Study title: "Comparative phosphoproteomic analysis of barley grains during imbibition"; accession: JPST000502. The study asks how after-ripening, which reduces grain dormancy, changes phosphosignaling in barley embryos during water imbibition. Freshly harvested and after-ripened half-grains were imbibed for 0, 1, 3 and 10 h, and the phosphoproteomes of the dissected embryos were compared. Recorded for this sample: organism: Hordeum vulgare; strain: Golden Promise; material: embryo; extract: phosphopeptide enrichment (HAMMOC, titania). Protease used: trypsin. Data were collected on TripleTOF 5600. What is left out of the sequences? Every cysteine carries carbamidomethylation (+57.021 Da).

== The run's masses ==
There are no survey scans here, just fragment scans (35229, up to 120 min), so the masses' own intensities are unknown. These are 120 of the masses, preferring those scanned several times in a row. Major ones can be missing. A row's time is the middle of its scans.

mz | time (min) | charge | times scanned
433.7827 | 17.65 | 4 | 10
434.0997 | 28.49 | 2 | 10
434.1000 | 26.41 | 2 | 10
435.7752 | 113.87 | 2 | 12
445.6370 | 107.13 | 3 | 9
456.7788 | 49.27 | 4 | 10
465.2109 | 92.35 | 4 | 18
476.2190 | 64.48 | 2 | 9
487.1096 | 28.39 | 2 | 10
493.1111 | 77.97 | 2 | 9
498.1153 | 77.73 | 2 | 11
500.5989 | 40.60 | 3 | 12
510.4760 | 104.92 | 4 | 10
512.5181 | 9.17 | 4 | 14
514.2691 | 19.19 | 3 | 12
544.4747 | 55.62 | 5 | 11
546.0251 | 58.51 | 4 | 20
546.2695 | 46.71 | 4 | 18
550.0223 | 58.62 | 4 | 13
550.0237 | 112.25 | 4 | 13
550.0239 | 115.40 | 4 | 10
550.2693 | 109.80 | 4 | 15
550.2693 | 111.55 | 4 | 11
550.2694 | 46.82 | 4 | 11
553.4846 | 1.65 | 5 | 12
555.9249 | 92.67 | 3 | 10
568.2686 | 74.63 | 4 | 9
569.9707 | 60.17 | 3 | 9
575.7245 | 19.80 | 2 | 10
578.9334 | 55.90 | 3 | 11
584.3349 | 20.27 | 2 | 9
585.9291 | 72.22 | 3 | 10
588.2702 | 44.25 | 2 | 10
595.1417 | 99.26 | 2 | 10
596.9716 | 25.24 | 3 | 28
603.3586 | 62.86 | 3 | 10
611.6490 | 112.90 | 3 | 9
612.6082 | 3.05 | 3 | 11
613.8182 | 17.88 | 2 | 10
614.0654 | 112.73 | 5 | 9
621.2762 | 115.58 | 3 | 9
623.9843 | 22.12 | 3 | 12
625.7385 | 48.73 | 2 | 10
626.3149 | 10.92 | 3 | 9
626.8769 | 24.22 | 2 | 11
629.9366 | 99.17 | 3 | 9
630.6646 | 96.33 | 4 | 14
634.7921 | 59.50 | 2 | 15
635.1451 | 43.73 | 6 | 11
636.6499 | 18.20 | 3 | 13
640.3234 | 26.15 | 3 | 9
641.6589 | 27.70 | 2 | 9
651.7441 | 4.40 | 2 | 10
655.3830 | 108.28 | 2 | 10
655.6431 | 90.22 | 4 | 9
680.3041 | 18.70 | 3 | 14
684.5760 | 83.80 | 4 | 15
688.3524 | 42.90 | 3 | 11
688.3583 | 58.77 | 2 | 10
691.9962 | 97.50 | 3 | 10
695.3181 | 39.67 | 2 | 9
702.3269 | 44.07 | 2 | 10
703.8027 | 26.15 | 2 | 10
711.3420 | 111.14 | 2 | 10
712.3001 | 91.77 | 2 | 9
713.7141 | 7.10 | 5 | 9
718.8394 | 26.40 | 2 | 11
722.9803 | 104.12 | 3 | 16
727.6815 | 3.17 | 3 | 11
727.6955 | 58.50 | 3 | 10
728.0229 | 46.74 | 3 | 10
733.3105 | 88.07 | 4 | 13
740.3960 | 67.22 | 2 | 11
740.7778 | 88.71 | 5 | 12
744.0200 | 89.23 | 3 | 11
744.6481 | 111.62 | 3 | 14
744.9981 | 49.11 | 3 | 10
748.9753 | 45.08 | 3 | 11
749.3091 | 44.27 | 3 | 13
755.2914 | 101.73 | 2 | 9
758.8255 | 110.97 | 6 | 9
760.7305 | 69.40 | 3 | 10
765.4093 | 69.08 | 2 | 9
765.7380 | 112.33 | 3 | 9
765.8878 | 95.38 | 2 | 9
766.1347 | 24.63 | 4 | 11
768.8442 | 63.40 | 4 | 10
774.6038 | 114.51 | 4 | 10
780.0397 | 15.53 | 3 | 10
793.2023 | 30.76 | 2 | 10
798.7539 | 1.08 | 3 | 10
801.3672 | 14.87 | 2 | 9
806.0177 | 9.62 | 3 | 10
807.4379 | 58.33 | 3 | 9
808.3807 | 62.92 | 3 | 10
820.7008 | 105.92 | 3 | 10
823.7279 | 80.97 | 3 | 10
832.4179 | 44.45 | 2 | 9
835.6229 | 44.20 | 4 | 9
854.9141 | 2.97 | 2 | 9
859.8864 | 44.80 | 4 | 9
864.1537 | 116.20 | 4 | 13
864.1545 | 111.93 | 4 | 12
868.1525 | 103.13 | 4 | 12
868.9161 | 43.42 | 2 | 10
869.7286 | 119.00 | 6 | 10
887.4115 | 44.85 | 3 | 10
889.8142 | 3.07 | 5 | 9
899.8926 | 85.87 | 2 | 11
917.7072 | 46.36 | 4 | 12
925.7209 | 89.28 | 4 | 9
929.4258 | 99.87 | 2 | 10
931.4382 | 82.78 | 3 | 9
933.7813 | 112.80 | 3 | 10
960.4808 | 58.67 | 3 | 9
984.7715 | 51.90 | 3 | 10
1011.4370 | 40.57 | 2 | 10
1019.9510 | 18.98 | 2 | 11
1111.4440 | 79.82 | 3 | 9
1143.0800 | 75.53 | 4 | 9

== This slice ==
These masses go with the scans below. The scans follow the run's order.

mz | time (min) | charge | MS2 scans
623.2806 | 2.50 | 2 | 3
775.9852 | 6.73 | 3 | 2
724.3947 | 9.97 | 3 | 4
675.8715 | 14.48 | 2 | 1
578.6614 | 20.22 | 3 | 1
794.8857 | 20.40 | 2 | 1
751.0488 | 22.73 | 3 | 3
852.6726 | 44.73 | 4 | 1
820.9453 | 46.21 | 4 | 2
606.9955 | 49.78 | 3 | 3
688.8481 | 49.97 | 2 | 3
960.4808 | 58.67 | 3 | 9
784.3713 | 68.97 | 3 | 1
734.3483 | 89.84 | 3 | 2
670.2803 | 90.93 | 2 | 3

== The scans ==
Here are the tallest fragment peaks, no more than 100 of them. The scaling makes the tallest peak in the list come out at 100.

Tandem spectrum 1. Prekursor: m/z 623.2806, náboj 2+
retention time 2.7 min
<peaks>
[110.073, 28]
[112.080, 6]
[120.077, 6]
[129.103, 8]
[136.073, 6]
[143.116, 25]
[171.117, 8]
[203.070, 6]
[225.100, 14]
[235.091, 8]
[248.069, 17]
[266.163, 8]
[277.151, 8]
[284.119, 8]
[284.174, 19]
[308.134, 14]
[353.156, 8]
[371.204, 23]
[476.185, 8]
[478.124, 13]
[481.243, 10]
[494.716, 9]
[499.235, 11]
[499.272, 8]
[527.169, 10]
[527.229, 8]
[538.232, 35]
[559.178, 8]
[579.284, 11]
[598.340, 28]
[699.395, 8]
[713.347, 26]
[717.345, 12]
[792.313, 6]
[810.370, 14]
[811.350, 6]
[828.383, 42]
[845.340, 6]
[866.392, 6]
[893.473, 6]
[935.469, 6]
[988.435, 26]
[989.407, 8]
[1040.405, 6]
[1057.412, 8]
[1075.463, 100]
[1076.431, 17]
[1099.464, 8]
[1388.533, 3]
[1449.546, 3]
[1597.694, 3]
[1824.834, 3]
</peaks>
Potential peptides:
* GISCDDVQSHK | medium, 80%
* GLSCDDVQSHK | very low, 20%
These differ only by I and L, which have the same mass.
What each peak is (top candidate): 110.073 (H immonium) | 129.103 (y1-H2O) | 143.116 (a2) | 171.117 (b2) | 225.100 (internal SH) | 266.163 (y2-H2O) | 284.174 (y2) | 371.204 (y3) | 476.185 (internal ISCD) | 481.243 (y4-H2O) | 494.716 (y8²⁺) | 499.272 (y4) | 538.232 (y9²⁺) | 598.340 (y5) | 713.347 (y6) | 810.370 (y7-H2O) | 811.350 (y7-NH3) | 828.383 (y7) | 988.435 (y8) | 1075.463 (y9) | 1099.464 (b10)

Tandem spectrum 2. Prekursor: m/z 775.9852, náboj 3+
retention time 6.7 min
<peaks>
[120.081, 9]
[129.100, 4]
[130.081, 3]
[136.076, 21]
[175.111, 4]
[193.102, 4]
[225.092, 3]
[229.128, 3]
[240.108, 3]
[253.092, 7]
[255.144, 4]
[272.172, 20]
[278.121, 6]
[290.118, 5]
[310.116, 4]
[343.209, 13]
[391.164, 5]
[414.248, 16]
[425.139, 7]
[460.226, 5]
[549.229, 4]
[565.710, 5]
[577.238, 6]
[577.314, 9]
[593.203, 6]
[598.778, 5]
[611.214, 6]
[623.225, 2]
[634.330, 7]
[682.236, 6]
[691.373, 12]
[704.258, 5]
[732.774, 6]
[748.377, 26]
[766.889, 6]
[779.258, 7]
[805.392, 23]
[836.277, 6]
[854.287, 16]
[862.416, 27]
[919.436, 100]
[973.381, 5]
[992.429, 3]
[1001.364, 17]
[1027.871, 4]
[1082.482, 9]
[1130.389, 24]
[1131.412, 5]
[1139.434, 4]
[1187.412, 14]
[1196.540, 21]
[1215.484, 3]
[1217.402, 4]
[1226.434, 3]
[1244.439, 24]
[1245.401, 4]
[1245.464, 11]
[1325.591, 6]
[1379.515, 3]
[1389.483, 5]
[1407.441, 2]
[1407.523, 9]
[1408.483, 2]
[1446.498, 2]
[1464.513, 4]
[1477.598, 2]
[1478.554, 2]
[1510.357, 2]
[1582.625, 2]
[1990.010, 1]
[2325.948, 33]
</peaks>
Potential peptides:
* DHGDADAN(+0.98)GFEGGYGGGGGGYAAPR | fairly high, 95%
What each peak is: 120.081 (F immonium) | 136.076 (Y immonium) | 253.092 (b2) | 255.144 (y2-NH3) | 272.172 (y2) | 310.116 (b3) | 343.209 (y3) | 391.164 (internal AN(+0.98)GF) | 414.248 (y4) | 425.139 (b4) | 460.226 (y11²⁺) | 565.710 (b11²⁺) | 577.314 (y5) | 593.203 (b6-H2O) | 598.778 (y14²⁺) | 611.214 (b6) | 634.330 (y6) | 682.236 (b7) | 704.258 (b14²⁺) | 732.774 (b15²⁺) | 748.377 (y8) | 779.258 (b8-H2O) | 805.392 (y9) | 836.277 (b9-H2O) | 854.287 (b9) | 862.416 (y10) | 919.436 (y11) | 1001.364 (b10) | 1027.871 (b23²⁺) | 1082.482 (y12) | 1130.389 (b11) | 1187.412 (b12) | 1196.540 (y14) | 1226.434 (b13-H2O) | 1244.439 (b13) | 1325.591 (y15) | 1379.515 (a14) | 1389.483 (b14-H2O) | 1407.523 (b14) | 1446.498 (b15-H2O) | 1464.513 (b15) | 2325.948 (parent)

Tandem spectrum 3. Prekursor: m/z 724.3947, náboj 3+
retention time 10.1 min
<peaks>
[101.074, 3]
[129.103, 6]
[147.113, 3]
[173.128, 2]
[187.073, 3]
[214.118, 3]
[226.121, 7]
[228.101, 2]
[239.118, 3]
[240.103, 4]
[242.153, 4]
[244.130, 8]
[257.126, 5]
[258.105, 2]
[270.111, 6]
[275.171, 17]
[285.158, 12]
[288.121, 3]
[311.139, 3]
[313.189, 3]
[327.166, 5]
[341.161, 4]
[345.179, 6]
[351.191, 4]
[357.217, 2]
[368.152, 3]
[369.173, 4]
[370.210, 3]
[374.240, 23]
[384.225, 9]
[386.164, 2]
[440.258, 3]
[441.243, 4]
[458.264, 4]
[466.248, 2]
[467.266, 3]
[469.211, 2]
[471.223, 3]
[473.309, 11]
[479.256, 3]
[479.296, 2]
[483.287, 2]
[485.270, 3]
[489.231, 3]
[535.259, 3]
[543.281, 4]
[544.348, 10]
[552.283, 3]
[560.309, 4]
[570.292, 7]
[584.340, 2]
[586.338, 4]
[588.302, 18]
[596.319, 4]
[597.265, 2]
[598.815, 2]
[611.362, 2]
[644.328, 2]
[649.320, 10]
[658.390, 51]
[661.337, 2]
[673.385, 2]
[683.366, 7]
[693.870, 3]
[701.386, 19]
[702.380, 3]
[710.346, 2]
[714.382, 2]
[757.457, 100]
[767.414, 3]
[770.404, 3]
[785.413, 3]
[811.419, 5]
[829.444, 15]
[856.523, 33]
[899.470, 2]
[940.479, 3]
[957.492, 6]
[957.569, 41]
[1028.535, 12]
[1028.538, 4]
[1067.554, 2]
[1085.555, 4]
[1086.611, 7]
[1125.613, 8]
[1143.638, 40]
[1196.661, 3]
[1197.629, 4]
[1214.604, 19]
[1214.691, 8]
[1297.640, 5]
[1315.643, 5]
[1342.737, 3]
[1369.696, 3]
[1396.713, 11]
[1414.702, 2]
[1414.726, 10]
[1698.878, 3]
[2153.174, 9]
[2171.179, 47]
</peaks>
Potential peptides:
* DKTGSVLQQAGETVVNAVVGAK | high, 99%
What each peak is: 129.103 (y1-H2O) | 147.113 (y1) | 187.073 (internal GE) | 214.118 (internal VN) | 226.121 (b2-H2O) | 244.130 (b2) | 257.126 (internal QQ) | 270.111 (internal GET-H2O) | 275.171 (y3) | 285.158 (internal VNA) | 288.121 (internal GET) | 313.189 (internal VVN) | 327.166 (b3-H2O) | 345.179 (b3) | 351.191 (b7²⁺) | 357.217 (y4-NH3) | 370.210 (internal LQQ) | 374.240 (y4) | 384.225 (internal VVNA) | 441.243 (internal LQQA) | 471.223 (b5-H2O) | 473.309 (y5) | 479.256 (b9²⁺) | 479.296 (y10²⁺) | 489.231 (b5) | 543.281 (b11²⁺) | 544.348 (y6) | 560.309 (a6) | 570.292 (b6-H2O) | 588.302 (b6) | 649.320 (b13-H2O²⁺) | 658.390 (y7) | 673.385 (a7) | 683.366 (b7-H2O) | 701.386 (b7) | 757.457 (y8) | 811.419 (b8-H2O) | 829.444 (b8) | 856.523 (y9) | 899.470 (b18²⁺) | 940.479 (b9-NH3) | 957.492 (b9) | 957.569 (y10) | 1028.538 (b10) | 1067.554 (b11-H2O) | 1085.555 (b11) | 1086.611 (y11) | 1125.613 (y12-H2O) | 1143.638 (y12) | 1196.661 (y13-H2O) | 1197.629 (y13-NH3) | 1214.604 (b12) | 1214.691 (y13) | 1297.640 (b13-H2O) | 1315.643 (b13) | 1342.737 (y14) | 1396.713 (b14-H2O) | 1414.726 (b14) | 1698.878 (b17) | 2171.179 (parent)

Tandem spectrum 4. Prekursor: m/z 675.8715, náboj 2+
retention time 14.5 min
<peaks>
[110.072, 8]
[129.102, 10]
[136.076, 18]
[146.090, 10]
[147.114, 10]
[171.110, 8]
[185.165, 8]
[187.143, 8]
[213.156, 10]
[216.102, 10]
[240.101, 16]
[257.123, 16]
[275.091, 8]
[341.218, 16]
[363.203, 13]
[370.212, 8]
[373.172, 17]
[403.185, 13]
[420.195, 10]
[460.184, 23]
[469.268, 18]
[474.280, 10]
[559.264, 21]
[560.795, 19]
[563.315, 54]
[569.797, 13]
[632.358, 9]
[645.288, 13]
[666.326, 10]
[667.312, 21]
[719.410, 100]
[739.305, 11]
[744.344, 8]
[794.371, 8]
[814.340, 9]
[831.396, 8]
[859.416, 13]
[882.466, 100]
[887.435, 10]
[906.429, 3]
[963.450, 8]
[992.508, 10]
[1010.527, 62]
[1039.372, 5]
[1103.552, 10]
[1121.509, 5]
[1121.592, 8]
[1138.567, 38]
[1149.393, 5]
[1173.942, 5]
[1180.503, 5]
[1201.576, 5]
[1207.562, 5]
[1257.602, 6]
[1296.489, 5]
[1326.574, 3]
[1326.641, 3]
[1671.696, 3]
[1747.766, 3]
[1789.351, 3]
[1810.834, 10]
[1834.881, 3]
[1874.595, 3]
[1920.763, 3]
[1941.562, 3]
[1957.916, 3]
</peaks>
Potential peptides:
* VLQQYGVSITSR | high, 99%
What each peak is: 136.076 (Y immonium) | 185.165 (a2) | 213.156 (b2) | 257.123 (internal QQ) | 341.218 (b3) | 363.203 (y3) | 469.268 (b4) | 560.795 (y10-H2O²⁺) | 563.315 (y5) | 569.797 (y10²⁺) | 719.410 (y7) | 882.466 (y8) | 992.508 (y9-H2O) | 1010.527 (y9) | 1138.567 (y10)

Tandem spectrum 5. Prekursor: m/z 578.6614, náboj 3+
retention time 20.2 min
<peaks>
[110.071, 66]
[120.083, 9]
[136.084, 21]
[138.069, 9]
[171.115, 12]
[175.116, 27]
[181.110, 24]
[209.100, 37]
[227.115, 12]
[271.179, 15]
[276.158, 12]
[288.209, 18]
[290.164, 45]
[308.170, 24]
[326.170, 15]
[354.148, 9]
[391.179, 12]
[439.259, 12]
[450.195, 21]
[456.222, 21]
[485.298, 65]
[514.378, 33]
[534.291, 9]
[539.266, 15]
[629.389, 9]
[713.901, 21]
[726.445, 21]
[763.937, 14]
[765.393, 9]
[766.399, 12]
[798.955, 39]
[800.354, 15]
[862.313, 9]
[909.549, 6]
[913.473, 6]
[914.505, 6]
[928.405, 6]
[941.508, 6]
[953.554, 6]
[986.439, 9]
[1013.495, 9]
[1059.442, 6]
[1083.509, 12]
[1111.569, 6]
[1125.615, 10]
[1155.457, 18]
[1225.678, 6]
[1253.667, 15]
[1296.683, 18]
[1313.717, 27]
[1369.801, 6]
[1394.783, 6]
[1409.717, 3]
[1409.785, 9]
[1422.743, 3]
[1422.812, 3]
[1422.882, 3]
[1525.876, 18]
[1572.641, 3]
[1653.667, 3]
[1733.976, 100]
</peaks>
Potential peptides:
* HAVLGATDSRPDLILR | high, 99%
What each peak is: 110.071 (H immonium) | 175.116 (y1) | 181.110 (a2) | 209.100 (b2) | 271.179 (y2-NH3) | 288.209 (y2) | 290.164 (b3-H2O) | 308.170 (b3) | 326.170 (internal PDL) | 456.222 (internal DSRP) | 485.298 (y8²⁺) | 514.378 (y4) | 534.291 (y9-NH3²⁺) | 629.389 (y5) | 713.901 (y13²⁺) | 726.445 (y6) | 765.393 (b8) | 798.955 (y15²⁺) | 1296.683 (y12-NH3) | 1313.717 (y12) | 1409.785 (y13-NH3) | 1525.876 (y14)

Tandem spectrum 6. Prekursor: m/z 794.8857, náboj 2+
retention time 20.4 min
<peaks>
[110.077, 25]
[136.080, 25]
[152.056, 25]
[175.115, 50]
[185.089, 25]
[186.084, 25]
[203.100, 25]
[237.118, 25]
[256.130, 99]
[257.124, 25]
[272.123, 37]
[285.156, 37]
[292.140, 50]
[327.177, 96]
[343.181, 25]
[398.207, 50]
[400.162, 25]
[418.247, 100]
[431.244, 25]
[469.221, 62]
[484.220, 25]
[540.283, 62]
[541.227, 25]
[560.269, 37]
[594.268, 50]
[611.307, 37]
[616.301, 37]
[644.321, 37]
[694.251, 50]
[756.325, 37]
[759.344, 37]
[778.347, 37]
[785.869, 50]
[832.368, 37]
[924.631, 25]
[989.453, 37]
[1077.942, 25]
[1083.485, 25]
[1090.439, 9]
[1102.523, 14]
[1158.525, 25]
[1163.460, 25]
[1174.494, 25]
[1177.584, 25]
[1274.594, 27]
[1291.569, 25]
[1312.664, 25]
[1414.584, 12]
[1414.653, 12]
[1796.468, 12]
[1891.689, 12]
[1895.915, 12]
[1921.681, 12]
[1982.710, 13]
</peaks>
Potential peptides:
* (+42.01)-AAAAAAAAEASSADSRR | fairly high, 90%
What each peak is: 185.089 (b2) | 256.130 (b3) | 272.123 (internal AAE) | 285.156 (internal AAAA) | 398.207 (b5) | 418.247 (y3) | 540.283 (b7) | 611.307 (b8) | 785.869 (parent-H2O²⁺) | 1102.523 (y11-H2O) | 1414.653 (b16)

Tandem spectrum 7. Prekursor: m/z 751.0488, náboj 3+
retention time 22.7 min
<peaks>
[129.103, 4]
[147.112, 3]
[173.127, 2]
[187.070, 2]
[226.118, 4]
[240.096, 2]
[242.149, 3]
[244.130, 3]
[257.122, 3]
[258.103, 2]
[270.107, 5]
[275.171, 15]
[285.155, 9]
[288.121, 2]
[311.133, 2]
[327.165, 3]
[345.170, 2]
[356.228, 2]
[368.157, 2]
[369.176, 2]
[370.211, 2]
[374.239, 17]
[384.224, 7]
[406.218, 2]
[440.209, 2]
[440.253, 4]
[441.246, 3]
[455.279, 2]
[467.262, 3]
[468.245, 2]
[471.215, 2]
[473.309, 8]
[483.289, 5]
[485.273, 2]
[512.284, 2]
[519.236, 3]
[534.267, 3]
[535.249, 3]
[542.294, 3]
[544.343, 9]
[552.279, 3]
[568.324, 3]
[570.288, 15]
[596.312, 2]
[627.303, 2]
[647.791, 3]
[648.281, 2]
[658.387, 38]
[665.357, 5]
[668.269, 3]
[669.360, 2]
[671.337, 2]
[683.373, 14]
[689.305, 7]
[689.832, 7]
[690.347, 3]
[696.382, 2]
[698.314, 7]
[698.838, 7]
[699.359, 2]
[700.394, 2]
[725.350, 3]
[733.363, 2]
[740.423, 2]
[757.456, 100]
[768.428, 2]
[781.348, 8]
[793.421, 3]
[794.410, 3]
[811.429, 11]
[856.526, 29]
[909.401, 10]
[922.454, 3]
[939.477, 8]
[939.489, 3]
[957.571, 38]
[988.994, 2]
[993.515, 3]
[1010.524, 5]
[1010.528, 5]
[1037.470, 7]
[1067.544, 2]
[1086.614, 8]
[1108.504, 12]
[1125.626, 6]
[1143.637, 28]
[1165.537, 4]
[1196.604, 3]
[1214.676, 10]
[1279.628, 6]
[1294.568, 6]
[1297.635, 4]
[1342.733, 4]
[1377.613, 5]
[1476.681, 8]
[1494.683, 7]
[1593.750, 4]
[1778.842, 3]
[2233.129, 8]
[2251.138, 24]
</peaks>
Relative to scan 3, the neutral mass is about 79.96 Da heavier. Recurring here: scan 3's y7, y8, y9, y10, y11, y12, y13 and y14. Moved by the same mass, divided by the ion's charge: that scan's b6 to 668.269, b7 to 781.348, b8 to 909.401, b9 to 1037.470, b9²⁺ to 519.236.
Potential peptides:
* DKTGS(+79.97)VLQQAGETVVNAVVGAK | fairly high, 85%
* DKT(+79.97)GSVLQQAGETVVNAVVGAK | very low, 15%
Positional isomers that this scan does not fully resolve.
What each peak is (top candidate): 129.103 (y1-H2O) | 147.112 (y1) | 187.070 (internal GE) | 226.118 (b2-H2O) | 242.149 (internal LQ) | 244.130 (b2) | 257.122 (internal QQ) | 270.107 (internal GET-H2O) | 275.171 (y3) | 285.155 (internal VNA) | 288.121 (internal GET) | 327.165 (b3-H2O) | 356.228 (y4-H2O) | 370.211 (internal LQQ) | 374.239 (y4) | 384.224 (internal VVNA) | 406.218 (b8-H3PO4²⁺) | 441.246 (internal LQQA) | 471.215 (b5-H3PO4) | 473.309 (y5) | 519.236 (b9²⁺) | 544.343 (y6) | 570.288 (b6-H3PO4) | 647.791 (b12²⁺) | 658.387 (y7) | 668.269 (b6) | 683.373 (b7-H3PO4) | 689.305 (b13-H2O²⁺) | 698.314 (b13²⁺) | 740.423 (y8-NH3) | 757.456 (y8) | 781.348 (b7) | 811.429 (b8-H3PO4) | 856.526 (y9) | 909.401 (b8) | 939.489 (b9-H3PO4) | 957.571 (y10) | 988.994 (b19²⁺) | 1010.528 (b10-H3PO4) | 1037.470 (b9) | 1067.544 (b11-H3PO4) | 1086.614 (y11) | 1108.504 (b10) | 1125.626 (y12-H2O) | 1143.637 (y12) | 1165.537 (b11) | 1196.604 (b12-H3PO4) | 1214.676 (y13) | 1294.568 (b12) | 1297.635 (b13-H3PO4) | 1342.733 (y14) | 1377.613 (b13-H2O) | 1476.681 (b14-H2O) | 1494.683 (b14) | 1593.750 (b15) | 1778.842 (b17) | 2251.138 (parent)

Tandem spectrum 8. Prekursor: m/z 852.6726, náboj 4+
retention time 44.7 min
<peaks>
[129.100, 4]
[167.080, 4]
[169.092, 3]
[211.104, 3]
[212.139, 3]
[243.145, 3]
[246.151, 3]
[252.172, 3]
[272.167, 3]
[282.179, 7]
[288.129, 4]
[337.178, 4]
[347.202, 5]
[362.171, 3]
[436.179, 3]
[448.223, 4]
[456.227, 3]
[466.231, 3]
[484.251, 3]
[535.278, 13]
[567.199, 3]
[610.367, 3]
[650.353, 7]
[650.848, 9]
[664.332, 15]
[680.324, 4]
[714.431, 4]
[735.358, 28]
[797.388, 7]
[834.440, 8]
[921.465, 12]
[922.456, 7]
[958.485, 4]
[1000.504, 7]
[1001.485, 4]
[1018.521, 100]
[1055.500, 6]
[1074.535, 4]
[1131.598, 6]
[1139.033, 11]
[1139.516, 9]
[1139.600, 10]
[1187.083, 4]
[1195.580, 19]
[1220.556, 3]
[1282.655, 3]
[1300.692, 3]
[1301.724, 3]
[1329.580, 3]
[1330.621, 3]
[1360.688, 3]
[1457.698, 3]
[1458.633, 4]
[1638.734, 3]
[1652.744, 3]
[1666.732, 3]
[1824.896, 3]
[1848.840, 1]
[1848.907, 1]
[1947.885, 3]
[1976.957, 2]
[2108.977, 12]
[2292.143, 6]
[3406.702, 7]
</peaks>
Potential peptides:
* LTTKPSESLY(+79.97)EQKPEEPAPALPSVAESTTAR | very low, 30%
* LTTKPS(+79.97)ESLYEQKPEEPAPALPSVAESTTAR | very low, 20%
* LTTKPSES(+79.97)LYEQKPEEPAPALPSVAESTTAR | very low, 20%
* LTT(+79.97)KPSESLYEQKPEEPAPALPSVAESTTAR | very low, 10%
* other | very low, 20%
Positional isomers that this scan does not fully resolve.
What each peak is (top candidate): 246.151 (y2) | 282.179 (internal PAL) | 347.202 (y3) | 535.278 (y5) | 610.367 (b6-H2O) | 650.353 (y13²⁺) | 664.332 (y6) | 735.358 (y7) | 797.388 (b21³⁺) | 834.440 (y8) | 921.465 (y9) | 958.485 (b26³⁺) | 1000.504 (y10-H2O) | 1001.485 (y10-NH3) | 1018.521 (y10) | 1131.598 (y11) | 1139.033 (b20²⁺) | 1187.083 (b21-NH3²⁺) | 1195.580 (b21²⁺) | 1282.655 (y13-NH3) | 1329.580 (b11) | 2108.977 (b18)

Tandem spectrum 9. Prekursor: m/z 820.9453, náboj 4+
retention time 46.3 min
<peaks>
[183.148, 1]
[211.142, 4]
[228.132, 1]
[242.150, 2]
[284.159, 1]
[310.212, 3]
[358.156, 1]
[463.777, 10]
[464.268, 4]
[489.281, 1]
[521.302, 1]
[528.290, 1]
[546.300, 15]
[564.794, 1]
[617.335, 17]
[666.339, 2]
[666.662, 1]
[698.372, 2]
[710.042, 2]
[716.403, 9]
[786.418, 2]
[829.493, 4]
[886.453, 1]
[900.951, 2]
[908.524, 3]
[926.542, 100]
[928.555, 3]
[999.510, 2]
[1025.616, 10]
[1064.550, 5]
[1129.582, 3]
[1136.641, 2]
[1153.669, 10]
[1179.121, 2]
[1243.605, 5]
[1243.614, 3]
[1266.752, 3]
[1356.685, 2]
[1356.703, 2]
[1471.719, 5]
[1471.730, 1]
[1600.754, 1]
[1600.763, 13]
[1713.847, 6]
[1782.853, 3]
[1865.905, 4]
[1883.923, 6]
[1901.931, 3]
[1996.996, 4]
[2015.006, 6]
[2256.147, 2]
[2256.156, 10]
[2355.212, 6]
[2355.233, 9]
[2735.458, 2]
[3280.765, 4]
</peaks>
Potential peptides:
* GGLVHPHTSIEDLDELSTLLQVPLVAGTVNR | high, 99%
What each peak is: 183.148 (internal PL-CO) | 211.142 (internal PL) | 228.132 (b3) | 242.150 (internal LQ) | 310.212 (internal VPL) | 463.777 (y9²⁺) | 464.268 (b5) | 489.281 (y4) | 528.290 (y5-H2O) | 546.300 (y5) | 564.794 (b11²⁺) | 617.335 (y6) | 698.372 (b7) | 710.042 (b20³⁺) | 716.403 (y7) | 829.493 (y8) | 886.453 (b9) | 900.951 (b17²⁺) | 908.524 (y9-H2O) | 926.542 (y9) | 1025.616 (y10) | 1064.550 (b20²⁺) | 1136.641 (y11-NH3) | 1153.669 (y11) | 1243.605 (b12) | 1266.752 (y12) | 1356.685 (b13) | 1471.719 (b14) | 1600.763 (b15) | 1713.847 (b16) | 1782.853 (b17-H2O) | 1883.923 (b18-H2O) | 1901.931 (b18) | 1996.996 (b19-H2O) | 2015.006 (b19) | 2256.147 (b21) | 2355.212 (b22) | 2735.458 (b26) | 3280.765 (parent)

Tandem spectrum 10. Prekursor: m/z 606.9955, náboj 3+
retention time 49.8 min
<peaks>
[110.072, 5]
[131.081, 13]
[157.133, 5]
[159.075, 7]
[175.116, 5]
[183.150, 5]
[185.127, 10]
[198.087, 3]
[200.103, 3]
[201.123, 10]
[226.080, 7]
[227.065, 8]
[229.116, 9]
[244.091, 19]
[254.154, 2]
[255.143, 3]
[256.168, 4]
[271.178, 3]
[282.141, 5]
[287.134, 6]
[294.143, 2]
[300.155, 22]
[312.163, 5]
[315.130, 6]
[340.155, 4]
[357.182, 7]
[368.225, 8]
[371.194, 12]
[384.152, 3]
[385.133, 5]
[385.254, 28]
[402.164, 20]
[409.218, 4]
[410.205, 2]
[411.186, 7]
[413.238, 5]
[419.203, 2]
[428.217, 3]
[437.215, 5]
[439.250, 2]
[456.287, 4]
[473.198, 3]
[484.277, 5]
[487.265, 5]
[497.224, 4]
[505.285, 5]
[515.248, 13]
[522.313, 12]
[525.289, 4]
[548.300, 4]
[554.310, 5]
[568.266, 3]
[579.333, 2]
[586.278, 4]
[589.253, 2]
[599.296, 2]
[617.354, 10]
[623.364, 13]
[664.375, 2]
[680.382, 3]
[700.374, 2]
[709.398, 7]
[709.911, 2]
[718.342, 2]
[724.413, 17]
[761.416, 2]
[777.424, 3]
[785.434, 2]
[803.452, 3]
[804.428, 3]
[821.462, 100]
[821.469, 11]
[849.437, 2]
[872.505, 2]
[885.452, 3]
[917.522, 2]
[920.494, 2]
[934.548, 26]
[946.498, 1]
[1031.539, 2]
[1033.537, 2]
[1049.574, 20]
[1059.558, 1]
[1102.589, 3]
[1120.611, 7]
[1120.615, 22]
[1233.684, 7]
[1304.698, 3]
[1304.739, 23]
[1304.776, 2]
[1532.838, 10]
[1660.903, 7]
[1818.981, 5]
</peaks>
Potential peptides:
* SAQDIALADLPTTHPIR | high, 99%
What each peak is: 110.072 (H immonium) | 131.081 (a2) | 157.133 (internal IA-CO) | 159.075 (b2) | 175.116 (y1) | 185.127 (internal IA) | 200.103 (internal AQ) | 201.123 (internal DI-CO) | 229.116 (internal DI) | 244.091 (internal QD) | 256.168 (internal ALA) | 271.178 (y2-NH3) | 287.134 (b3) | 300.155 (internal DIA) | 315.130 (internal AQD) | 368.225 (y3-NH3) | 371.194 (internal ALAD) | 384.152 (b4-H2O) | 385.133 (b4-NH3) | 385.254 (y3) | 402.164 (b4) | 413.238 (internal DIAL) | 428.217 (internal AQDI) | 437.215 (internal PTTH) | 505.285 (y4-NH3) | 515.248 (b5) | 522.313 (y4) | 525.289 (y9²⁺) | 568.266 (b6-H2O) | 586.278 (b6) | 617.354 (y11²⁺) | 623.364 (y5) | 709.398 (y13²⁺) | 724.413 (y6) | 803.452 (y7-H2O) | 804.428 (y7-NH3) | 821.462 (y7) | 917.522 (y8-NH3) | 934.548 (y8) | 1049.574 (y9) | 1102.589 (y10-H2O) | 1120.611 (y10) | 1233.684 (y11) | 1304.739 (y12) | 1532.838 (y14) | 1660.903 (y15) | 1818.981 (parent)

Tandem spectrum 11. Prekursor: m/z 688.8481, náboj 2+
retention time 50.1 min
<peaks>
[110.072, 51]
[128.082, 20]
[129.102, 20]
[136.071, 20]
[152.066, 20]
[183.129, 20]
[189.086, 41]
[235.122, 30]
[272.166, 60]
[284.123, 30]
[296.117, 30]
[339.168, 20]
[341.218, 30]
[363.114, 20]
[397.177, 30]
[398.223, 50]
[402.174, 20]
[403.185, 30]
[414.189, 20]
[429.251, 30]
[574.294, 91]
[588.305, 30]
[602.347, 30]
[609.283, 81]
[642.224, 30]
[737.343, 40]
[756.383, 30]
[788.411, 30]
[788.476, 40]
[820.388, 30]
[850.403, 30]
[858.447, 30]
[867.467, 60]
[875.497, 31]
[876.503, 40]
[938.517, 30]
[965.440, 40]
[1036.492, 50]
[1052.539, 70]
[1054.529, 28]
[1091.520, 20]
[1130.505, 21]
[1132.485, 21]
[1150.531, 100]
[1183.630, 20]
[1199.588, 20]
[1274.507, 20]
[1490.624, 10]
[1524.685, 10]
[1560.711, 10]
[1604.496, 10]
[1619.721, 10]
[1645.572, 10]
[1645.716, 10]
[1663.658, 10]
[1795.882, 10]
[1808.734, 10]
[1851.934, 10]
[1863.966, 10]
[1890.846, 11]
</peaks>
Potential peptides:
* LLNADLQIGS(+79.97)PR | high, 99%
What each peak is: 341.218 (b3) | 398.223 (y4-H3PO4) | 609.283 (y5) | 737.343 (y6) | 850.403 (y7) | 867.467 (y8-H3PO4) | 938.517 (b9) | 965.440 (y8) | 1036.492 (y9) | 1052.539 (y10-H3PO4) | 1150.531 (y10)

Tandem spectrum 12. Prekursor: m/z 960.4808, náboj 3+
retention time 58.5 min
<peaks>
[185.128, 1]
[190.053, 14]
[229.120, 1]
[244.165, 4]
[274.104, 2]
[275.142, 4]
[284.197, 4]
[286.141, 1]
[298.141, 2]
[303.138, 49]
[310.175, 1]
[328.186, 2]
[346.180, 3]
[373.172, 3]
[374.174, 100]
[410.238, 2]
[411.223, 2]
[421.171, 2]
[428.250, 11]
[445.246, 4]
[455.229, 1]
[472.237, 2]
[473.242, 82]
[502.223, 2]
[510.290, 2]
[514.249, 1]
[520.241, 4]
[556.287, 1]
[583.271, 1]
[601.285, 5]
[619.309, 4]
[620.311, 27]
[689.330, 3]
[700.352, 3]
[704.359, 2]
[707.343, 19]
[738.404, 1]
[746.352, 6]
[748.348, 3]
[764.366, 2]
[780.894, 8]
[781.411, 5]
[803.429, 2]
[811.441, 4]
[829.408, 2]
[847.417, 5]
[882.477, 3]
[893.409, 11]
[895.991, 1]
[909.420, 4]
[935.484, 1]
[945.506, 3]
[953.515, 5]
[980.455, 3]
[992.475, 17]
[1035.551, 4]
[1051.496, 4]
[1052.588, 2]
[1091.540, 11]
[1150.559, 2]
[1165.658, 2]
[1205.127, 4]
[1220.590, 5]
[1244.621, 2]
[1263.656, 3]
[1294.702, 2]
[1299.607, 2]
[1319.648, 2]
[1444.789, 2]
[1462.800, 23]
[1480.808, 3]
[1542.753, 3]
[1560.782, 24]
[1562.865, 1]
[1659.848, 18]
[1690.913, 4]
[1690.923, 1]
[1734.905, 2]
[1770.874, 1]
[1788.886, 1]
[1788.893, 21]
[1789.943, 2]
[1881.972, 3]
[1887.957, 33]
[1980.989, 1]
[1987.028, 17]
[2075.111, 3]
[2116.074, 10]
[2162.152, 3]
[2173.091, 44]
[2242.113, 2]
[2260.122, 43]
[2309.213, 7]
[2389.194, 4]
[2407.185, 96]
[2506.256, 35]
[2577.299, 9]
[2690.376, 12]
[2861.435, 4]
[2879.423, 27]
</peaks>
Potential peptides:
* (+42.01)-M(+15.99)LAVFSGEVVEVPAELVAAGSRT(+79.97)PSPK | medium, 70%
* (+42.01)-M(+15.99)LAVFSGEVVEVPAELVAAGS(+79.97)RTPSPK | very low, 25%
Positional isomers that this scan does not fully resolve.
What each peak is (top candidate): 185.128 (internal LA) | 190.053 (b1) | 229.120 (internal EV) | 244.165 (y2) | 274.104 (internal SGE) | 275.142 (a2) | 284.197 (internal LAV) | 286.141 (internal GEV) | 298.141 (internal PAE) | 303.138 (b2) | 310.175 (b3-CH4SO) | 328.186 (internal EVV) | 346.180 (a3) | 373.172 (internal SGEV) | 374.174 (b3) | 410.238 (y4-H2O) | 411.223 (y4-NH3) | 421.171 (internal FSGE) | 428.250 (y4) | 445.246 (a4) | 455.229 (b4-H2O) | 473.242 (b4) | 510.290 (internal PAELV) | 620.311 (b5) | 689.330 (b6-H2O) | 707.343 (b6) | 746.352 (b7-H2O) | 764.366 (b7) | 780.894 (y15²⁺) | 811.441 (y8-H3PO4) | 829.408 (b8-CH4SO) | 882.477 (y9-H3PO4) | 893.409 (b8) | 909.420 (y8) | 935.484 (y18-H2O²⁺) | 953.515 (y10-H3PO4) | 980.455 (y9) | 992.475 (b9) | 1051.496 (y10) | 1052.588 (y11-H3PO4) | 1091.540 (b10) | 1150.559 (y11) | 1165.658 (y12-H3PO4) | 1220.590 (b11) | 1244.621 (y24-H2O²⁺) | 1263.656 (y12) | 1294.702 (y13-H3PO4) | 1319.648 (b12) | 1462.800 (y15-H3PO4) | 1560.782 (y15) | 1659.848 (y16) | 1690.913 (y17-H3PO4) | 1770.874 (y17-H2O) | 1788.886 (y17) | 1881.972 (b18-H2O) | 1887.957 (y18) | 1987.028 (y19) | 2075.111 (y21-H3PO4) | 2116.074 (y20) | 2162.152 (y22-H3PO4) | 2173.091 (y21) | 2242.113 (y22-H2O) | 2260.122 (y22) | 2309.213 (y23-H3PO4) | 2389.194 (y23-H2O) | 2407.185 (y23) | 2506.256 (y24) | 2577.299 (y25) | 2690.376 (y26) | 2879.423 (parent)

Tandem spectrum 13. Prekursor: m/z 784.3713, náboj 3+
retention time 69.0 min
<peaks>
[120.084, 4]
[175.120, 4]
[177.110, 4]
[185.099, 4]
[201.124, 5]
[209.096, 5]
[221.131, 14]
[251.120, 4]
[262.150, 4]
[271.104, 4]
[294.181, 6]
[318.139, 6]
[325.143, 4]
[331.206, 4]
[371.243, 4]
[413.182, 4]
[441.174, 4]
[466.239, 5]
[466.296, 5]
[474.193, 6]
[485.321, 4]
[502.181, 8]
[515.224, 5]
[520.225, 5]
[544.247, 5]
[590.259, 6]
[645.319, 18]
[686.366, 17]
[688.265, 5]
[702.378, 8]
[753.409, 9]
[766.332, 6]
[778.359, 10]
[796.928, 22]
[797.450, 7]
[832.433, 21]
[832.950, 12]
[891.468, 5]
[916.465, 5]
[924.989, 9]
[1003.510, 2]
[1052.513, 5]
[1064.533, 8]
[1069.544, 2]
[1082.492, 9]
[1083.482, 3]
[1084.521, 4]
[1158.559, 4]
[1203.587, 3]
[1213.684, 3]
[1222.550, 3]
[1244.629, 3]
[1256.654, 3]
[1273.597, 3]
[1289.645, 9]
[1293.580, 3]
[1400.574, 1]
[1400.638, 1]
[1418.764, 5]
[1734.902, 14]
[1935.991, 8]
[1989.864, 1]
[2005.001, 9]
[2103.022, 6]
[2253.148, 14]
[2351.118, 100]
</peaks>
Potential peptides:
* T(+79.97)FSSNAASSSTSSARPLPSLFR | low, 55%
* TFS(+79.97)SNAASSSTSSARPLPSLFR | very low, 25%
* TFSS(+79.97)NAASSSTSSARPLPSLFR | very low, 5%
Positional isomers that this scan does not fully resolve.
What each peak is (top candidate): 175.120 (y1) | 318.139 (b3-H3PO4) | 590.259 (b6-H3PO4) | 753.409 (y14²⁺) | 778.359 (parent-H2O³⁺) | 796.928 (y15²⁺) | 832.433 (y16²⁺) | 916.465 (y18-NH3²⁺) | 924.989 (y18²⁺) | 1003.510 (y20-NH3²⁺) | 1213.684 (y11-NH3) | 1418.764 (y13) | 1734.902 (y17) | 1935.991 (y19) | 2005.001 (y20-H2O) | 2351.118 (parent)

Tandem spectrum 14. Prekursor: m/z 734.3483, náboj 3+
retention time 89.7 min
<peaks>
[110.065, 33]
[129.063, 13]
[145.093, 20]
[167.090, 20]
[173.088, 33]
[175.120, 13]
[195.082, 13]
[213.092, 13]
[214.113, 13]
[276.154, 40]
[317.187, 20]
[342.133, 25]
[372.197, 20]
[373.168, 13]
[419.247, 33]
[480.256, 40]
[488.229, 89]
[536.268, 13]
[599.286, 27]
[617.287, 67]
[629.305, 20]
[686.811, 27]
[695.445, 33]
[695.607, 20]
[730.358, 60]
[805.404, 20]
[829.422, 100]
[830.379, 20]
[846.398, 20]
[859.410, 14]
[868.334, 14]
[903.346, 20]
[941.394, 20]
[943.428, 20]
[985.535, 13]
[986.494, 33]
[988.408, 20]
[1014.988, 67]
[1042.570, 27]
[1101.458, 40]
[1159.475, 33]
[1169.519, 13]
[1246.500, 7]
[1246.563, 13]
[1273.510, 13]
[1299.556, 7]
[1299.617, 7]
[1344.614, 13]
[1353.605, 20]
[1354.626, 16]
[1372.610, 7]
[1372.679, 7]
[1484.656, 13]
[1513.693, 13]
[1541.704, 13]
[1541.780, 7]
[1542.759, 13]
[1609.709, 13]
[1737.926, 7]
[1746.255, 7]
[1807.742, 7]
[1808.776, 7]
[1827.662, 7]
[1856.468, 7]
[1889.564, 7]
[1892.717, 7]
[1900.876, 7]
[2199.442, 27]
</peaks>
Potential peptides:
* ATGSGNERAEGEGGVVIEPDEK | fairly high, 90%
What each peak is: 276.154 (y2) | 373.168 (y3-H2O) | 488.229 (y4) | 617.287 (y5) | 686.811 (b15²⁺) | 730.358 (y6) | 829.422 (y7) | 985.535 (y9) | 1014.988 (y20²⁺) | 1159.475 (b12) | 1344.614 (a15) | 1372.610 (b15)

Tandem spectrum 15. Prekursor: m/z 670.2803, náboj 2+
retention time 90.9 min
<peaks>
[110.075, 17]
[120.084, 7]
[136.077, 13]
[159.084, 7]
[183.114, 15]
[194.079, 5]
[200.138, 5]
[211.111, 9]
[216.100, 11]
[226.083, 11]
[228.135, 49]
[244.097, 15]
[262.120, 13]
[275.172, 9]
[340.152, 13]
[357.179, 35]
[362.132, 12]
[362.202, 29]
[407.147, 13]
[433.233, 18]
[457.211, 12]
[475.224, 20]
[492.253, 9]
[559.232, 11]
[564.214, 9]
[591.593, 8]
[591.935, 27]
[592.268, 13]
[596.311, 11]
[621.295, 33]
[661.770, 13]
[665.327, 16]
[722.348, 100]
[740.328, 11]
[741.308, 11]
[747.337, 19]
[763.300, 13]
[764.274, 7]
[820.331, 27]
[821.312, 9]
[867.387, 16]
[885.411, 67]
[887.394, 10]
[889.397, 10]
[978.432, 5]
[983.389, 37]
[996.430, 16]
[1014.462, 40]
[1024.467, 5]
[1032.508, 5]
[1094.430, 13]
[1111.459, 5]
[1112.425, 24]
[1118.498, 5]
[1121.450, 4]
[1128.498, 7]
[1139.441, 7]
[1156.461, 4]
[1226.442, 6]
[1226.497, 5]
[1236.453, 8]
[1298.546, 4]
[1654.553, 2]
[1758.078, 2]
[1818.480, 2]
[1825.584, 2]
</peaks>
Potential peptides:
* LNEYGS(+79.97)YASQK | high, 99%
What each peak is: 136.077 (Y immonium) | 200.138 (a2) | 211.111 (b2-NH3) | 228.135 (b2) | 275.172 (y2) | 340.152 (b3-NH3) | 357.179 (b3) | 362.202 (y3) | 433.233 (y4) | 596.311 (y5) | 621.295 (parent-H3PO4²⁺) | 661.770 (parent-NH3²⁺) | 665.327 (y6-H3PO4) | 722.348 (y7-H3PO4) | 763.300 (y6) | 820.331 (y7) | 885.411 (y8-H3PO4) | 983.389 (y8) | 1014.462 (y9-H3PO4) | 1094.430 (y9-H2O) | 1112.425 (y9) | 1128.498 (y10-H3PO4)

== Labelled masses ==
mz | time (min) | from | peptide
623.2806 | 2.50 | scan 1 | GISCDDVQSHK (I or L uncertain)
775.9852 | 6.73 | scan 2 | DHGDADAN(+0.98)GFEGGYGGGGGGYAAPR
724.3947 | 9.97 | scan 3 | DKTGSVLQQAGETVVNAVVGAK
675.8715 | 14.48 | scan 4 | VLQQYGVSITSR
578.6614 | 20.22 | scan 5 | HAVLGATDSRPDLILR
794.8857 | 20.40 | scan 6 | (+42.01)-AAAAAAAAEASSADSRR
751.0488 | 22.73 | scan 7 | DKTGS(+79.97)VLQQAGETVVNAVVGAK (site uncertain)
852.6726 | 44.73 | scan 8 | LTTKPSESLY(+79.97)EQKPEEPAPALPSVAESTTAR (only a guess)
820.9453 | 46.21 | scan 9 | GGLVHPHTSIEDLDELSTLLQVPLVAGTVNR
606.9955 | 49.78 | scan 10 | SAQDIALADLPTTHPIR
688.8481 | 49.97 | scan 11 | LLNADLQIGS(+79.97)PR
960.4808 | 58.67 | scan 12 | (+42.01)-M(+15.99)LAVFSGEVVEVPAELVAAGSRT(+79.97)PSPK (site uncertain)
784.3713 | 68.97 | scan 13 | T(+79.97)FSSNAASSSTSSARPLPSLFR (site uncertain)
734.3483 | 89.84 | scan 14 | ATGSGNERAEGEGGVVIEPDEK
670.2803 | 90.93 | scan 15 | LNEYGS(+79.97)YASQK